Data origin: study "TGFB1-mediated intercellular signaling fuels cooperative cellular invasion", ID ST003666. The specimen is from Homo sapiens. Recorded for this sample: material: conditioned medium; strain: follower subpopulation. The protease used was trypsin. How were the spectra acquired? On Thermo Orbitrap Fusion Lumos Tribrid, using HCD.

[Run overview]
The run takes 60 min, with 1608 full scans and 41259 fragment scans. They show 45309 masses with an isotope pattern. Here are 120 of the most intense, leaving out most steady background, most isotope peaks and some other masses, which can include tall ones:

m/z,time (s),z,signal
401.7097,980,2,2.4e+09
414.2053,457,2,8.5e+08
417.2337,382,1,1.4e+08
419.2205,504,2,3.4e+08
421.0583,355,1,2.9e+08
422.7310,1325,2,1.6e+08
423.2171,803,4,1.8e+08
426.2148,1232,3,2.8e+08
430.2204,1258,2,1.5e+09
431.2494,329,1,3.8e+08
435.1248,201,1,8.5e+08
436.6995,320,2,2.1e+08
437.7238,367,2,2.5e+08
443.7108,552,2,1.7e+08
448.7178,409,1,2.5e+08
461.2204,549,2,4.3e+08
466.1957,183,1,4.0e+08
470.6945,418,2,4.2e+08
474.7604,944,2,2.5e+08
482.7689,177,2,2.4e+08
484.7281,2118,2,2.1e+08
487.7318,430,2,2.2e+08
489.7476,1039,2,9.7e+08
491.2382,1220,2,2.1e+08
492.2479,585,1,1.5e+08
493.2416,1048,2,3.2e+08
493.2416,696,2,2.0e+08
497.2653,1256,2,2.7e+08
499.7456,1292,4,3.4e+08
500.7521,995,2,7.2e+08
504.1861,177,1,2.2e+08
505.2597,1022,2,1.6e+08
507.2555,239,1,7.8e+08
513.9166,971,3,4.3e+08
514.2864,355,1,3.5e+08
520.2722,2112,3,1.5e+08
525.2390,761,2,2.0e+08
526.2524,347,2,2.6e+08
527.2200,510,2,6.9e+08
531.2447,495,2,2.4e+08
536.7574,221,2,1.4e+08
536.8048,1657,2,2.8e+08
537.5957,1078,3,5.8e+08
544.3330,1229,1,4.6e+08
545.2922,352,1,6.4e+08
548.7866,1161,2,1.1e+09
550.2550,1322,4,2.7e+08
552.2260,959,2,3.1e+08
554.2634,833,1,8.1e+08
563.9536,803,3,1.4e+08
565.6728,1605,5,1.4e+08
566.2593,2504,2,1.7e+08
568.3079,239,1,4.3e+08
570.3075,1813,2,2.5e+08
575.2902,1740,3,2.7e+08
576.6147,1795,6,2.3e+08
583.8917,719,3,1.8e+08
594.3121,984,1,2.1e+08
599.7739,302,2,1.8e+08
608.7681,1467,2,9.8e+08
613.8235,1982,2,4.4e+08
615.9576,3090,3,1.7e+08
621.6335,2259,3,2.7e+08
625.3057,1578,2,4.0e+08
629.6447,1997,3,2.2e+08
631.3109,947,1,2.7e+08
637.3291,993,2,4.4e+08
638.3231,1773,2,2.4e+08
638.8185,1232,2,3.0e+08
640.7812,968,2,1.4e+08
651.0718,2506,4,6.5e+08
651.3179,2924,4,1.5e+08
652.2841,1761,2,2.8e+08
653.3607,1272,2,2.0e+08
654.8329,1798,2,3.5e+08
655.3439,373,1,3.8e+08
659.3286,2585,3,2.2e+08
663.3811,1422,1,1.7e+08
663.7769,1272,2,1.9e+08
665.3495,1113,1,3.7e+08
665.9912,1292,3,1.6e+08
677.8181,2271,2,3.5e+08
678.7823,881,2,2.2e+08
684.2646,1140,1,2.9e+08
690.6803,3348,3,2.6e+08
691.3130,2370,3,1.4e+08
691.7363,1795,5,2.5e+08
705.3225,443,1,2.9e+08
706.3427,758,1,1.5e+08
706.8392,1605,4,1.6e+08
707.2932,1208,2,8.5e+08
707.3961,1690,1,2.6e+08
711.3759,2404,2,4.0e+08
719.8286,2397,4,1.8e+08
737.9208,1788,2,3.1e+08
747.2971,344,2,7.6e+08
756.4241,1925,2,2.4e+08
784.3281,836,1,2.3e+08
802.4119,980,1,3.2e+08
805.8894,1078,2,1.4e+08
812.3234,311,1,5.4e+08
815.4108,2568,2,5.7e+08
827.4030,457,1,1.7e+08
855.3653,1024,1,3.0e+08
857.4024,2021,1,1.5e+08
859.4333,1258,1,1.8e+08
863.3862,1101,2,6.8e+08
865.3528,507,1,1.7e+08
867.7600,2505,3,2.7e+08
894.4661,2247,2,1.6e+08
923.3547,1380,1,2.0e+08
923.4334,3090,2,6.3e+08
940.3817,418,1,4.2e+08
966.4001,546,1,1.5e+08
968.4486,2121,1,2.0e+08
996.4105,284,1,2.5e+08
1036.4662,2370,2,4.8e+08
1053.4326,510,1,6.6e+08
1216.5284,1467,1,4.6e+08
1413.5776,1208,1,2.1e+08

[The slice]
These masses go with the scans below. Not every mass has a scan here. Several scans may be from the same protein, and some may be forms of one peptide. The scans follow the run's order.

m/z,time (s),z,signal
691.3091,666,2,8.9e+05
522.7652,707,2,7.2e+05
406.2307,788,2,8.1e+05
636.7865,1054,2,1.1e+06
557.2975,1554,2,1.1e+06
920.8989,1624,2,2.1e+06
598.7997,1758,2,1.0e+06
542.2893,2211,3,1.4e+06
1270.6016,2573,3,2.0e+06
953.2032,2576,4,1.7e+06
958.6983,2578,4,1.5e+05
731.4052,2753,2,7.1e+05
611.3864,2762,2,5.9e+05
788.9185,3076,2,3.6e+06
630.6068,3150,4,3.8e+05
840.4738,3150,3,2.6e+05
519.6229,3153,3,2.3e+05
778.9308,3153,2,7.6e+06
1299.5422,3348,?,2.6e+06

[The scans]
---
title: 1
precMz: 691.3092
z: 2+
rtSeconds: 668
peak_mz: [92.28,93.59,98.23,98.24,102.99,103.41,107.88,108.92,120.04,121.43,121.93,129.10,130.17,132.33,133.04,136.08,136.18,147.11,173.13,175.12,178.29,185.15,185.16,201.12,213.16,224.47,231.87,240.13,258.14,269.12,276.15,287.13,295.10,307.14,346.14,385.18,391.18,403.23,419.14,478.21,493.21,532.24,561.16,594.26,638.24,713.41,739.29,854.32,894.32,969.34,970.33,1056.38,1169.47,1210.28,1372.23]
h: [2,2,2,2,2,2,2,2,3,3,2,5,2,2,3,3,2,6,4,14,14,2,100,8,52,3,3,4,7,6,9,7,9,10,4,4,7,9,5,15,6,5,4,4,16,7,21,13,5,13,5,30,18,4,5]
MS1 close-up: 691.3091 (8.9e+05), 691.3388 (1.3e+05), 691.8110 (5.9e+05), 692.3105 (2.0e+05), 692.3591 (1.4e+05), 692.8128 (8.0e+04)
Peaks accounted for: [(147.11, "y1 +K"), (276.15, "y2 +E"), (391.18, "y3 +D"), (478.21, "y4 +S"), (638.24, "y5 +C(+57.02)"), (739.29, "y6 +T"), (854.32, "y7 +D"), (969.34, "y8 +D"), (1056.38, "y9 +S"), (1169.47, "y10 +L"), (213.16, "b2 +IV"), (129.10, "y1-18"), (258.14, "y2-18"), (185.16, "a2"), (173.13, "int(LS-28)"), (201.12, "int(LS)"), (419.14, "int(SDDT)"), (133.04, "imm. C(cam)")]
Top candidate: IVLSDDTC(+57.02)SDEK
How sure: 99%
Protein: Transitional endoplasmic reticulum ATPase (VCP, P55072)

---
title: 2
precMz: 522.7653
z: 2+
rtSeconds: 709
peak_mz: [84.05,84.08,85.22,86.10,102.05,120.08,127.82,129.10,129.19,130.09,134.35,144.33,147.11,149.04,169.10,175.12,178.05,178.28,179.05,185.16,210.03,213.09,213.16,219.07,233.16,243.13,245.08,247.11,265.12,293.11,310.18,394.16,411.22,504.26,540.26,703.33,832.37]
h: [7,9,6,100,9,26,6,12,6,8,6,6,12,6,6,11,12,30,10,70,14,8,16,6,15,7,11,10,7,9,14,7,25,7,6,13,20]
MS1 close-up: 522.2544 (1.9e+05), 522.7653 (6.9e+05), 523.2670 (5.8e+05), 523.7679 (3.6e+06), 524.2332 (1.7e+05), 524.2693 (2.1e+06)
Peaks accounted for: [(147.11, "y1 +K"), (310.18, "y2 +Y"), (411.22, "y3 +T"), (703.33, "y5 +YE"), (832.37, "y6 +E"), (213.16, "b2 +LV"), (129.10, "y1-18"), (130.09, "y1-17"), (185.16, "a2"), (247.11, "int(TY-18)"), (265.12, "int(TY)"), (293.11, "int(EY)"), (84.05, "imm. E-18"), (84.08, "imm. K-17"), (86.10, "imm. L/I"), (102.05, "imm. E")]
Top candidate: LVEYETYK
How sure: 99%
Protein: RNA-binding protein 8A (RBM8A, Q9Y5S9)

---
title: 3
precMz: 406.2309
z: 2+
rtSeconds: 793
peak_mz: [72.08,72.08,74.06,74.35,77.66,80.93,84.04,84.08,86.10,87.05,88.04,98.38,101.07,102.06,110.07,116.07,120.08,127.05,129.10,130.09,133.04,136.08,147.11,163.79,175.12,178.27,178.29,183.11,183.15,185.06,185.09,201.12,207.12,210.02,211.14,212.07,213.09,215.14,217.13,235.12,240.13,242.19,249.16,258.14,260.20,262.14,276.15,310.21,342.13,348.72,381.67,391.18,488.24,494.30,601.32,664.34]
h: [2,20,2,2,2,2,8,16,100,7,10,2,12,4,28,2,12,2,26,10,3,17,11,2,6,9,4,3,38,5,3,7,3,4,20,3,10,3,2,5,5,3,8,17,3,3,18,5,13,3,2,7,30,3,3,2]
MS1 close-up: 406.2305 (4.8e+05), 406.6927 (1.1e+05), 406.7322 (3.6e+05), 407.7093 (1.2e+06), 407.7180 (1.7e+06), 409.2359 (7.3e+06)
Peaks accounted for: [(147.11, "y1 +K"), (276.15, "y2 +E"), (391.18, "y3 +D"), (488.24, "y4 +P"), (601.32, "y5 +L"), (211.14, "b2 +IP"), (129.10, "y1-18"), (130.09, "y1-17"), (258.14, "y2-18"), (183.15, "a2"), (185.09, "int(PD-28)"), (213.09, "int(PD)"), (342.13, "int(PDE)"), (84.04, "imm. E-18"), (84.08, "imm. K-17"), (86.10, "imm. L/I"), (88.04, "imm. D"), (102.06, "imm. E")]
Top candidate: IPLPDEK
How sure: 98%
Protein: Transitional endoplasmic reticulum ATPase (VCP, P55072)

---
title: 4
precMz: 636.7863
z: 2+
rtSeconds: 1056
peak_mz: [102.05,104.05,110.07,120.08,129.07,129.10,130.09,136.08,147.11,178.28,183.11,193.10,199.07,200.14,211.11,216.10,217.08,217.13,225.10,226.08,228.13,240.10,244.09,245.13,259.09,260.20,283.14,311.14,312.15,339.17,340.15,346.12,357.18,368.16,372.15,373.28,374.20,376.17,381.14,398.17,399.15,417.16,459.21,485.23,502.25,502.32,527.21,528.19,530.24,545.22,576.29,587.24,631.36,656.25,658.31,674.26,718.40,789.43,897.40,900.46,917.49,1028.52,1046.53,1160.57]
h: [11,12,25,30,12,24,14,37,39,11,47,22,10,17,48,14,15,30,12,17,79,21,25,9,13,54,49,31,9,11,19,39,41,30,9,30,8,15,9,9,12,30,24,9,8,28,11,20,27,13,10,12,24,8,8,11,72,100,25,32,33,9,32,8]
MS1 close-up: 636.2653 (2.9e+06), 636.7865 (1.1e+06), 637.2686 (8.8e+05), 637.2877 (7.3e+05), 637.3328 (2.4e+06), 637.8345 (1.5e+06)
Peaks accounted for: no assignments
Top candidate: no confident match

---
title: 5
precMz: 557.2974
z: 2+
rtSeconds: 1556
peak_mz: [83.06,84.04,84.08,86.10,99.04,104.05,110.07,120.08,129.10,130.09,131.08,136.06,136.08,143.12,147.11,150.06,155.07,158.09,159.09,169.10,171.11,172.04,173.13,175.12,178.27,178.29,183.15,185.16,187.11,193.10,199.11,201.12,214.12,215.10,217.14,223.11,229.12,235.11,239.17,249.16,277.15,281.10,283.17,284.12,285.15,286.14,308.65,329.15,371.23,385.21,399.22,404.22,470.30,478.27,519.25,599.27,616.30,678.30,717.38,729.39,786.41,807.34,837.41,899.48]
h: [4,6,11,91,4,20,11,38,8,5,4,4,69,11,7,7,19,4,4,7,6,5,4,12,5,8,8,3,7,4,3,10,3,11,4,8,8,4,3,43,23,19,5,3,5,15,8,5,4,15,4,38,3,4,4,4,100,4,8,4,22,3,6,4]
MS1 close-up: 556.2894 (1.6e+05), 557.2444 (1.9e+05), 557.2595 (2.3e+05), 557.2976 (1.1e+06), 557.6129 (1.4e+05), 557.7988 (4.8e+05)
Peaks accounted for: [(175.12, "y1 +R"), (404.22, "y4 +ATG"), (519.25, "y5 +D"), (616.30, "y6 +P"), (308.65, "y6^2"), (729.39, "y7 +I"), (786.41, "y8 +G"), (899.48, "y9 +I"), (215.10, "b2 +VD"), (385.21, "b4 +IG"), (158.09, "y1-17"), (599.27, "y6-17"), (187.11, "a2"), (143.12, "int(IG-28)"), (171.11, "int(IG)"), (201.12, "int(DI-28)"), (229.12, "int(DI)"), (284.12, "int(PDA)"), (286.14, "int(DIG)"), (399.22, "int(DIGI)"), (86.10, "imm. L/I")]
Top candidate: VDIGIPDATGR
How sure: 99%
Protein: Transitional endoplasmic reticulum ATPase (VCP, P55072)

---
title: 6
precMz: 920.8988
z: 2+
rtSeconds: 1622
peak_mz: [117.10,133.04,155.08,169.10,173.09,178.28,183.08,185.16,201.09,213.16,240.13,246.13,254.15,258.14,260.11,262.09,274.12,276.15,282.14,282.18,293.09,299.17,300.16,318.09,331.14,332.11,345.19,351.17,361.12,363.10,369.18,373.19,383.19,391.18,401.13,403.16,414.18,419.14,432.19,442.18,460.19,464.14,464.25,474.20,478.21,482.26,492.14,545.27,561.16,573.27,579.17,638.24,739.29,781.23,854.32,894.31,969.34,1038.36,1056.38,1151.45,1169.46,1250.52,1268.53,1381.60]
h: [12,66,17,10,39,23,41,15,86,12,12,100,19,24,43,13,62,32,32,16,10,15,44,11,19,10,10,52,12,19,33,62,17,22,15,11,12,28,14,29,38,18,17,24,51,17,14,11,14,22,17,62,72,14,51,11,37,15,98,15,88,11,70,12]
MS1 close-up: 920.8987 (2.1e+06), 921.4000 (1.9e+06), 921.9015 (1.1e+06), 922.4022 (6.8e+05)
Relative to scan 1, this peptide measures about 459.18 Da heavier. The peaks in common include that scan's y3, y4, y5, y6, y7, y8, y9 and y10.
Peaks accounted for: [(276.15, "y2 +EK"), (391.18, "y3 +D"), (478.21, "y4 +S"), (638.24, "y5 +C(+57.02)"), (739.29, "y6 +T"), (854.32, "y7 +D"), (969.34, "y8 +D"), (1056.38, "y9 +S"), (1169.46, "y10 +L"), (1268.53, "y11 +V"), (1381.60, "y12 +I"), (201.09, "b2 +EA"), (300.16, "b3 +V"), (460.19, "b4 +C(+57.02)"), (573.27, "b5 +I"), (258.14, "y2-18"), (1038.36, "y9-18"), (1151.45, "y10-18"), (1250.52, "y11-18"), (183.08, "b2-18"), (282.14, "b3-18"), (442.18, "b4-18"), (173.09, "a2"), (432.19, "a4"), (545.27, "a5"), (185.16, "int(IV-28)"), (213.16, "int(IV)"), (246.13, "int(C(+57.02)I-28)"), (260.11, "int(VC(+57.02))"), (262.09, "int(TC(+57.02))"), (274.12, "int(C(+57.02)I)"), (318.09, "int(SDD)"), (331.14, "int(AVC(+57.02))"), (332.11, "int(DDT)"), (363.10, "int(C(+57.02)SD)"), (373.19, "int(VC(+57.02)I)"), (419.14, "int(SDDT)"), (464.14, "int(DTC(+57.02)S)"), (492.14, "int(DDTC(+57.02))"), (133.04, "imm. C(cam)")]
Top candidate: EAVC(+57.02)IVLSDDTC(+57.02)SDEK
How sure: 99%
Protein: Transitional endoplasmic reticulum ATPase (VCP, P55072)

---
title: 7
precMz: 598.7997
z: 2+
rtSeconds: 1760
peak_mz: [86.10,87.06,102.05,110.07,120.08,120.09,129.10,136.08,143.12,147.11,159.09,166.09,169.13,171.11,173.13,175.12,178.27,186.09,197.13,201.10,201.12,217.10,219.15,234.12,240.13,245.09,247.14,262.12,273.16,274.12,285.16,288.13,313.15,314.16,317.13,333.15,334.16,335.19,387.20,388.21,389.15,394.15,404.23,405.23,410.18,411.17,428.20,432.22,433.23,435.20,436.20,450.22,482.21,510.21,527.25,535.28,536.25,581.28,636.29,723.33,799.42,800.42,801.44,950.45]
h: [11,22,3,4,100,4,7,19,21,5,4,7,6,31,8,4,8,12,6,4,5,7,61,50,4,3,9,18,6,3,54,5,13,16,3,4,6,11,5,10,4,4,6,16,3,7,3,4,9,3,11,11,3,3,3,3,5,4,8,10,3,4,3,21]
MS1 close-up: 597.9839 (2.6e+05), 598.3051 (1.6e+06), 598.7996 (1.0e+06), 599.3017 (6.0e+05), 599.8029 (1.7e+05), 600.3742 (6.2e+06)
Peaks accounted for: [(147.11, "y1 +K"), (335.19, "y3 +TS"), (450.22, "y4 +D"), (636.29, "y5 +W"), (723.33, "y6 +S"), (950.45, "y9 +GGL"), (247.14, "b2 +FV"), (129.10, "y1-18"), (219.15, "a2"), (387.20, "int(LSW)"), (389.15, "int(SWD)"), (86.10, "imm. L/I"), (120.08, "imm. F"), (159.09, "imm. W")]
Top candidate: FVGGLSWDTSK
How sure: 85%
Protein: Isoform 2 of Heterogeneous nuclear ribonucleoprotein A/B (HNRNPAB, Q99729-2) (or a close relative)

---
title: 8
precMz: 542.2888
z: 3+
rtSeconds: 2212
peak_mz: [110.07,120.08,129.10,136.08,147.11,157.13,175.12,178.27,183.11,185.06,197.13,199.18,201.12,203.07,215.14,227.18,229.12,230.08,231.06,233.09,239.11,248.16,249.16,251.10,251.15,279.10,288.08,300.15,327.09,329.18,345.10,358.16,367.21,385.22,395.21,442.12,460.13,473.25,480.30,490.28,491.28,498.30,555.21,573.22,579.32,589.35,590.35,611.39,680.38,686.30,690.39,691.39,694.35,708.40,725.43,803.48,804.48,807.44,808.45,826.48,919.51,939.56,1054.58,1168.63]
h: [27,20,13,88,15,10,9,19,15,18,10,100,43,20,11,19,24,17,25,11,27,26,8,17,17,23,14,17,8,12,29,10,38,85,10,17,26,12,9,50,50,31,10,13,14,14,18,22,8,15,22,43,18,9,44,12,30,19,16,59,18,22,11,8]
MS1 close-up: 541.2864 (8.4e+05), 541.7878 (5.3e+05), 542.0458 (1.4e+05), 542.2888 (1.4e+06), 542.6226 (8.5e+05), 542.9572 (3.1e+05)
Peaks accounted for: [(147.11, "y1 +K"), (248.16, "y2 +T"), (385.22, "y3 +H"), (498.30, "y4 +I"), (611.39, "y5 +L"), (725.43, "y6 +N"), (826.48, "y7 +T"), (939.56, "y8 +L"), (1054.58, "y9 +D"), (1168.63, "y11 +GG"), (227.18, "b2 +IL"), (686.30, "b7"), (129.10, "y1-18"), (367.21, "y3-18"), (480.30, "y4-18"), (708.40, "y6-17"), (199.18, "a2"), (230.08, "int(DGG)"), (288.08, "int(DDG)"), (329.18, "int(LTN)"), (345.10, "int(DDGG)"), (110.07, "imm. H")]
Top candidate: ILDDGGDLTNLIHTK
How sure: 99%
Protein: Adenosylhomocysteinase (AHCY, P23526)

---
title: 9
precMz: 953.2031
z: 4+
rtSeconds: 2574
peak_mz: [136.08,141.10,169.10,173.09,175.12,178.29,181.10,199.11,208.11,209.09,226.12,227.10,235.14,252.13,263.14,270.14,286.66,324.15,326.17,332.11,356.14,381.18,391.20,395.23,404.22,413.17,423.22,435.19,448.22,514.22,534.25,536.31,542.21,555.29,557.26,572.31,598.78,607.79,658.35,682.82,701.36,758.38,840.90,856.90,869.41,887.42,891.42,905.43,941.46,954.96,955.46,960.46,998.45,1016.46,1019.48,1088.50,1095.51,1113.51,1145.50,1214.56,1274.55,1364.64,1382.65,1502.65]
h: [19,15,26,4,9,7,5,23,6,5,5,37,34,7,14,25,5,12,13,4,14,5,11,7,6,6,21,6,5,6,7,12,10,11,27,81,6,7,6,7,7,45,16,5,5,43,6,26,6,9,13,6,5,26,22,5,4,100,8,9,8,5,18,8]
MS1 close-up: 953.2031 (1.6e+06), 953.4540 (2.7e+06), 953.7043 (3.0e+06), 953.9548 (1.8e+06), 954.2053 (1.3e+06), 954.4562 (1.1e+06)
Peaks accounted for: [(175.12, "y1 +R"), (404.22, "y3 +TQ"), (572.31, "y5 +PA"), (286.66, "y5^2"), (701.36, "y6 +E"), (758.38, "y7 +G"), (887.42, "y8 +E"), (1016.46, "y9 +E"), (1113.51, "y10 +P"), (557.26, "y10^2"), (1214.56, "y11 +T"), (607.79, "y11^2"), (1382.65, "y13 +PA"), (263.14, "b2 +YV"), (391.20, "b3 +Q"), (555.29, "y5-17"), (869.41, "y8-18"), (998.45, "y9-18"), (1095.51, "y10-18"), (598.78, "y11-18^2"), (1364.64, "y13-18"), (682.82, "y13-18^2"), (235.14, "a2"), (141.10, "int(PA-28)"), (169.10, "int(PA)"), (173.09, "int(AT)"), (181.10, "int(TP-18)"), (199.11, "int(TP)"), (209.09, "int(PE-18)"), (226.12, "int(QP)"), (227.10, "int(PE)"), (252.13, "int(PAT-18)"), (270.14, "int(PAT)"), (324.15, "int(PPE)"), (326.17, "int(PEV)"), (332.11, "int(SDE)"), (356.14, "int(PEE)"), (413.17, "int(PEEG)"), (423.22, "int(PPEV)"), (536.31, "int(PPEVI)"), (542.21, "int(PEEGE)"), (136.08, "imm. Y")]
Top candidate: YVQPPEVIGPMRPEQFSDEVEPATPEEGEPATQR
How sure: 90%
Protein: G antigen 5 (GAGE5, Q13069) (or a close relative)

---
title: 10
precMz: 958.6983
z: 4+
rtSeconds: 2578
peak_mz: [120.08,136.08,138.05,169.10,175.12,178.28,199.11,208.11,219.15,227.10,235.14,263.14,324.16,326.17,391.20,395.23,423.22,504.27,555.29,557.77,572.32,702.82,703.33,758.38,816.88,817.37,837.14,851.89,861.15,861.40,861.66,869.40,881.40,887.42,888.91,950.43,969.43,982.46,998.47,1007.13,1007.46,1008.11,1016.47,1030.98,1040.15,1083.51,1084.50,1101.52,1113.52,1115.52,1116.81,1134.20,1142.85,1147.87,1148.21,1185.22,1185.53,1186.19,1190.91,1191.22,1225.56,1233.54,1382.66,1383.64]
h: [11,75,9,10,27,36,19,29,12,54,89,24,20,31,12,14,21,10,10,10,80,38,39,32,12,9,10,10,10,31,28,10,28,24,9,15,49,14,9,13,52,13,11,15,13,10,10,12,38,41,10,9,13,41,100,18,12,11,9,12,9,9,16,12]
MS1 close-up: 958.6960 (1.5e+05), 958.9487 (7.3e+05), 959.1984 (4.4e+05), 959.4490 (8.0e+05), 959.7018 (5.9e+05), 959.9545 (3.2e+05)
Peaks accounted for: [(175.12, "y1 +R"), (572.32, "y5"), (758.38, "y7 +GE"), (887.42, "y8 +E"), (1016.47, "y9 +E"), (1113.52, "y10 +P"), (1382.66, "y13 +PAT"), (816.88, "y15^2 +VE(+21.98)"), (881.40, "y16^2 +E"), (950.43, "y25^3"), (969.43, "y26^3 +G"), (1007.13, "y27^3 +I"), (1040.15, "y28^3 +V"), (1115.52, "y30^3 +PE"), (1147.87, "y31^3 +P"), (861.15, "y31^4"), (263.14, "b2 +YV"), (391.20, "b3 +Q"), (1225.56, "b21^2"), (555.29, "y5-17"), (869.40, "y8-18"), (235.14, "a2"), (169.10, "int(PA)"), (199.11, "int(TP)"), (227.10, "int(PE)"), (324.16, "int(PPE)"), (326.17, "int(PEV)"), (423.22, "int(PPEV)"), (120.08, "imm. F"), (136.08, "imm. Y"), (861.40, "y31^4+i"), (861.66, "y31^4+2i"), (1148.21, "y31^3+i")]
Top candidate: YVQPPEVIGPMRPEQFSDEVEPATPEEGEPATQR + a sodium ion in place of a proton (+21.982 Da) (site open)
How sure: 40%
Protein: G antigen 5 (GAGE5, Q13069) (or a close relative), if the peptide is right

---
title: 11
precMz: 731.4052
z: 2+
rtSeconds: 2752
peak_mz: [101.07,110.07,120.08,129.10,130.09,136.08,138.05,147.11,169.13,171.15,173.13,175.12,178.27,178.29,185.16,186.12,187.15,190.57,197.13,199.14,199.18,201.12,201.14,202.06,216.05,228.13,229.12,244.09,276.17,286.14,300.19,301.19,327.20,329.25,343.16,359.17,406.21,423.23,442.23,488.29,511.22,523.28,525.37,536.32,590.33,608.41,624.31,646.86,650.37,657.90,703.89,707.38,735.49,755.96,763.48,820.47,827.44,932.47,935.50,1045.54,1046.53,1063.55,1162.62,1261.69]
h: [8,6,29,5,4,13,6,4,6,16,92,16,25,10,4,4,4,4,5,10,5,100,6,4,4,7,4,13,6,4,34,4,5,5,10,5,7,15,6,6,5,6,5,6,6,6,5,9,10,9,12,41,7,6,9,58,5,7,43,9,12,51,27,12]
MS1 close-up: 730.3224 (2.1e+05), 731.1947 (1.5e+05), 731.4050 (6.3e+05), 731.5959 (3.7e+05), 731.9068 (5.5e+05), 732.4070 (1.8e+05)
Peaks accounted for: [(175.12, "y1 +R"), (276.17, "y2 +T"), (423.23, "y3 +F"), (536.32, "y4 +I"), (707.38, "y6 +GN"), (820.47, "y7 +L"), (935.50, "y8 +D"), (1063.55, "y9 +Q"), (1162.62, "y10 +V"), (1261.69, "y11 +V"), (201.12, "b2 +TV"), (300.19, "b3 +V"), (406.21, "y3-17"), (1045.54, "y9-18"), (1046.53, "y9-17"), (523.28, "y9-18^2"), (173.13, "a2"), (171.15, "int(VV-28)"), (199.14, "int(VV)"), (228.13, "int(VQ)"), (229.12, "int(DL)"), (244.09, "int(QD)"), (286.14, "int(DLG)"), (327.20, "int(VVQ)"), (343.16, "int(VQD)"), (442.23, "int(VVQD)"), (101.07, "imm. Q"), (120.08, "imm. F")]
Top candidate: TVVVQDLGNIFTR
How sure: 99%
Protein: Lysosomal protective protein (CTSA, P10619)

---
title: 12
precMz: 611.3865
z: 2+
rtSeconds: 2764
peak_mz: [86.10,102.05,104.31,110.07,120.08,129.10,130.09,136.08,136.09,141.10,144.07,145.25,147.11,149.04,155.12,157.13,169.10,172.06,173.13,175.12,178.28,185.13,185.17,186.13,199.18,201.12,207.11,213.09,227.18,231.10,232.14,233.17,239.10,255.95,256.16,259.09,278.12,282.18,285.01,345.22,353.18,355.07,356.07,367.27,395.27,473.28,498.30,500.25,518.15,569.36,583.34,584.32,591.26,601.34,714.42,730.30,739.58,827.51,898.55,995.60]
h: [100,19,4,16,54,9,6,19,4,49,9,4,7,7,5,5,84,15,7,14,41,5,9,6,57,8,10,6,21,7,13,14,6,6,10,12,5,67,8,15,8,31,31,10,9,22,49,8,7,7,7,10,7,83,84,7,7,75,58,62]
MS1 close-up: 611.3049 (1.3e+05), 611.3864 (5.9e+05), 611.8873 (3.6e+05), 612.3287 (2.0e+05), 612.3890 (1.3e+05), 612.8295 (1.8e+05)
Peaks accounted for: [(147.11, "y1 +K"), (827.51, "y7"), (185.13, "b2 +LA"), (282.18, "b3 +P"), (395.27, "b4 +L"), (129.10, "y1-18"), (130.09, "y1-17"), (157.13, "a2"), (367.27, "a4"), (86.10, "imm. L/I")]
Top candidate: LAPLTTPKPRK
How sure: 90%
Protein: Specifically androgen-regulated gene protein (SARG, Q9BW04)

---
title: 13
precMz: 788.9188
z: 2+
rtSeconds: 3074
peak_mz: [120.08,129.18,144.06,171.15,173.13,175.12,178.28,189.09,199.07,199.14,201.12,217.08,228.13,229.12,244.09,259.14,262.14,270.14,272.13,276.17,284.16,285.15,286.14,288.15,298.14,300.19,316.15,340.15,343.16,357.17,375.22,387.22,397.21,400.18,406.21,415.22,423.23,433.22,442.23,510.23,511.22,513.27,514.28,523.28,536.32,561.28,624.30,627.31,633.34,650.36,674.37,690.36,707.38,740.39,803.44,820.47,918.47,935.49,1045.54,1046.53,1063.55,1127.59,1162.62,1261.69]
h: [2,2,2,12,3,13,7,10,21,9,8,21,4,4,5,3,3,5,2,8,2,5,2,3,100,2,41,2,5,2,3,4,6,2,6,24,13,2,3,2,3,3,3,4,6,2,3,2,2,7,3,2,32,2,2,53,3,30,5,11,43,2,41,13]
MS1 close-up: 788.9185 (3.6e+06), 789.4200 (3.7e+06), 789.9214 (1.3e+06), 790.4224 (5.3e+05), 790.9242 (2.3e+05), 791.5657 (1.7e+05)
Against scan 11, the neutral mass is about 115.03 Da heavier. Recurring here: that scan's y3, y4, y6, y7, y8, y9, y10 and y11. Moved by the same mass: that scan's b2 to 316.15 (b3 here), b3 to 415.22 (b4 here).
Peaks accounted for: [(175.12, "y1 +R"), (276.17, "y2 +T"), (423.23, "y3 +F"), (536.32, "y4 +I"), (650.36, "y5 +N"), (707.38, "y6 +G"), (820.47, "y7 +L"), (935.49, "y8 +D"), (1063.55, "y9 +Q"), (1162.62, "y10 +V"), (1261.69, "y11 +V"), (217.08, "b2 +DT"), (316.15, "b3 +V"), (415.22, "b4 +V"), (514.28, "b5 +V"), (259.14, "y2-17"), (406.21, "y3-17"), (633.34, "y5-17"), (690.36, "y6-17"), (803.44, "y7-17"), (918.47, "y8-17"), (1045.54, "y9-18"), (1046.53, "y9-17"), (523.28, "y9-18^2"), (199.07, "b2-18"), (298.14, "b3-18"), (397.21, "b4-18"), (189.09, "a2"), (288.15, "a3"), (387.22, "a4"), (171.15, "int(VV-28)"), (173.13, "int(TV-28)"), (199.14, "int(VV)"), (201.12, "int(TV)"), (228.13, "int(VQ)"), (229.12, "int(DL)"), (244.09, "int(QD)"), (285.15, "int(LGN)"), (286.14, "int(DLG)"), (300.19, "int(TVV)"), (343.16, "int(VQD)"), (357.17, "int(QDL)"), (400.18, "int(DLGN)"), (442.23, "int(VVQD)"), (120.08, "imm. F")]
Top candidate: DTVVVQDLGNIFTR
How sure: 99%
Protein: Lysosomal protective protein (CTSA, P10619)

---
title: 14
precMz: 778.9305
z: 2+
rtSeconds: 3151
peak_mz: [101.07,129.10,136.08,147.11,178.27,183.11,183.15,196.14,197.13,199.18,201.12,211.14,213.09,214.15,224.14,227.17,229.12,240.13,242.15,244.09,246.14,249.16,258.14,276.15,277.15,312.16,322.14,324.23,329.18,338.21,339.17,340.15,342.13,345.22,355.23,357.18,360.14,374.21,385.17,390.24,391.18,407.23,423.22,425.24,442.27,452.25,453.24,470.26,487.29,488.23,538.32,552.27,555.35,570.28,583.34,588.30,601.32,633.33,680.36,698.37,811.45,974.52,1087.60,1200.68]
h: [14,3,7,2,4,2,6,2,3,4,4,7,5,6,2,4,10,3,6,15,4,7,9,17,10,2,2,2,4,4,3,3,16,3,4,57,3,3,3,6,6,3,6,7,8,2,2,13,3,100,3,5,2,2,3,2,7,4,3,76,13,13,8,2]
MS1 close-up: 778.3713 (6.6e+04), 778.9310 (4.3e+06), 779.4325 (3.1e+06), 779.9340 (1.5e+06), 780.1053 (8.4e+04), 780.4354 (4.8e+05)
Relative to scan 3, this peptide measures about 745.40 Da heavier. The peaks in common include that scan's y1, y2, y3, y4 and y5.
Peaks accounted for: [(147.11, "y1 +K"), (276.15, "y2 +E"), (391.18, "y3 +D"), (488.23, "y4 +P"), (601.32, "y5 +L"), (698.37, "y6 +P"), (811.45, "y7 +I"), (974.52, "y8 +Y"), (1087.60, "y9 +I"), (1200.68, "y10 +L"), (229.12, "b2 +LD"), (357.18, "b3 +Q"), (470.26, "b4 +L"), (583.34, "b5 +I"), (129.10, "y1-18"), (258.14, "y2-18"), (680.36, "y6-18"), (339.17, "b3-18"), (340.15, "b3-17"), (452.25, "b4-18"), (453.24, "b4-17"), (201.12, "a2"), (329.18, "a3"), (442.27, "a4"), (555.35, "a5"), (183.15, "int(IP-28)"), (199.18, "int(LI-28)"), (211.14, "int(IP)"), (213.09, "int(PD)"), (214.15, "int(QL-28)"), (227.17, "int(LI)"), (242.15, "int(QL)"), (244.09, "int(DQ)"), (249.16, "int(IY-28)"), (277.15, "int(IY)"), (324.23, "int(IPL)"), (342.13, "int(PDE)"), (355.23, "int(QLI)"), (374.21, "int(YIP)"), (390.24, "int(LIY)"), (423.22, "int(PLPD)"), (487.29, "int(IYIP)"), (552.27, "int(PLPDE)"), (101.07, "imm. Q"), (136.08, "imm. Y")]
Top candidate: LDQLIYIPLPDEK
How sure: 99%
Protein: Transitional endoplasmic reticulum ATPase (VCP, P55072)

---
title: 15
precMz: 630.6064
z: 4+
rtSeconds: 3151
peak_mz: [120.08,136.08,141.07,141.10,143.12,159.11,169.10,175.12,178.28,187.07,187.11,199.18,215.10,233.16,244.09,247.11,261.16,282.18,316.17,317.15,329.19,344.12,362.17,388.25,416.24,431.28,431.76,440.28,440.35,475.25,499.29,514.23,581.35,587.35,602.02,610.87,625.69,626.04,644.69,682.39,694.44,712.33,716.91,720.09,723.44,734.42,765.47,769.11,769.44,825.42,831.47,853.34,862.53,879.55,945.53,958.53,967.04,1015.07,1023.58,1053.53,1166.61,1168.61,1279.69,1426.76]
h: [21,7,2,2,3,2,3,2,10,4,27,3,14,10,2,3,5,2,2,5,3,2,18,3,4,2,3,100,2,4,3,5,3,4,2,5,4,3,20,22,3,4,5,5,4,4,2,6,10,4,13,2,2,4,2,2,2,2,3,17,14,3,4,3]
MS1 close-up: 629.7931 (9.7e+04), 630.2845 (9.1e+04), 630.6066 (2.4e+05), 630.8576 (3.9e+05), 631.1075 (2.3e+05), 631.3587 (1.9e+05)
Peaks accounted for: [(175.12, "y1 +R"), (329.19, "y3 +PG"), (879.55, "y8"), (440.28, "y8^2"), (610.87, "y11^2 +IID"), (716.91, "y13^2 +PD"), (625.69, "y17^3"), (644.69, "y18^3 +G"), (682.39, "y19^3 +I"), (720.09, "y20^3 +I"), (769.11, "y21^3 +F"), (215.10, "b2 +N(+0.98)V"), (362.17, "b3 +F"), (475.25, "b4 +I"), (581.35, "y5-17"), (694.44, "y6-17"), (765.47, "y7-17"), (862.53, "y8-17"), (431.76, "y8-17^2"), (187.11, "a2"), (141.10, "int(PA-28)"), (169.10, "int(PA)"), (233.16, "int(FI-28)"), (261.16, "int(FI)"), (282.18, "int(PAI)"), (120.08, "imm. F"), (769.44, "y21^3+i")]
Top candidate: N(+0.98)VFIIGATNRPDIIDPAILRPGR
How sure: 95%
Protein: Transitional endoplasmic reticulum ATPase (VCP, P55072)

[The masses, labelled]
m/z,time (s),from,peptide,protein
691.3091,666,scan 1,IVLSDDTC(+57.02)SDEK,VCP
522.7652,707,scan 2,LVEYETYK,RBM8A
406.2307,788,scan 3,IPLPDEK,VCP
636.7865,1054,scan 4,unassigned,-
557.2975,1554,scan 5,VDIGIPDATGR,VCP
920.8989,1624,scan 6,EAVC(+57.02)IVLSDDTC(+57.02)SDEK,VCP
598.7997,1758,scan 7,FVGGLSWDTSK,HNRNPAB (or a close relative)
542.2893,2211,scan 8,ILDDGGDLTNLIHTK,AHCY
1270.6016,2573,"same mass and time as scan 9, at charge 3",YVQPPEVIGPMRPEQFSDEVEPATPEEGEPATQR,GAGE5 (or a close relative)
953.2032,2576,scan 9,YVQPPEVIGPMRPEQFSDEVEPATPEEGEPATQR,GAGE5 (or a close relative)
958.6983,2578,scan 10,YVQPPEVIGPMRPEQFSDEVEPATPEEGEPATQR + a sodium ion in place of a proton (+21.982 Da) (site open) (only a guess),"GAGE5 (or a close relative), if the peptide is right"
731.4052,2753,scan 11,TVVVQDLGNIFTR,CTSA
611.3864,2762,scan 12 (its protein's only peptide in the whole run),LAPLTTPKPRK,SARG (rests on one peptide)
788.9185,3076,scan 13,DTVVVQDLGNIFTR,CTSA
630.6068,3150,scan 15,N(+0.98)VFIIGATNRPDIIDPAILRPGR,VCP
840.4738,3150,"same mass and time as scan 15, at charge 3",N(+0.98)VFIIGATNRPDIIDPAILRPGR,VCP
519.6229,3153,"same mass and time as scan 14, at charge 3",LDQLIYIPLPDEK,VCP
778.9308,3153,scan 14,LDQLIYIPLPDEK,VCP
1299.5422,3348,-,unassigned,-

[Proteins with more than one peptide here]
- Scans 1, 3, 5, 6, 14 and 15: 6 peptides of Transitional endoplasmic reticulum ATPase (VCP, P55072). These scans cover residues 66-81, 367-377 and 616-651 of its 806 residues.
- Scans 11 and 13: 2 peptides of Lysosomal protective protein (CTSA, P10619). These scans cover residues 294-307 of its 480 residues.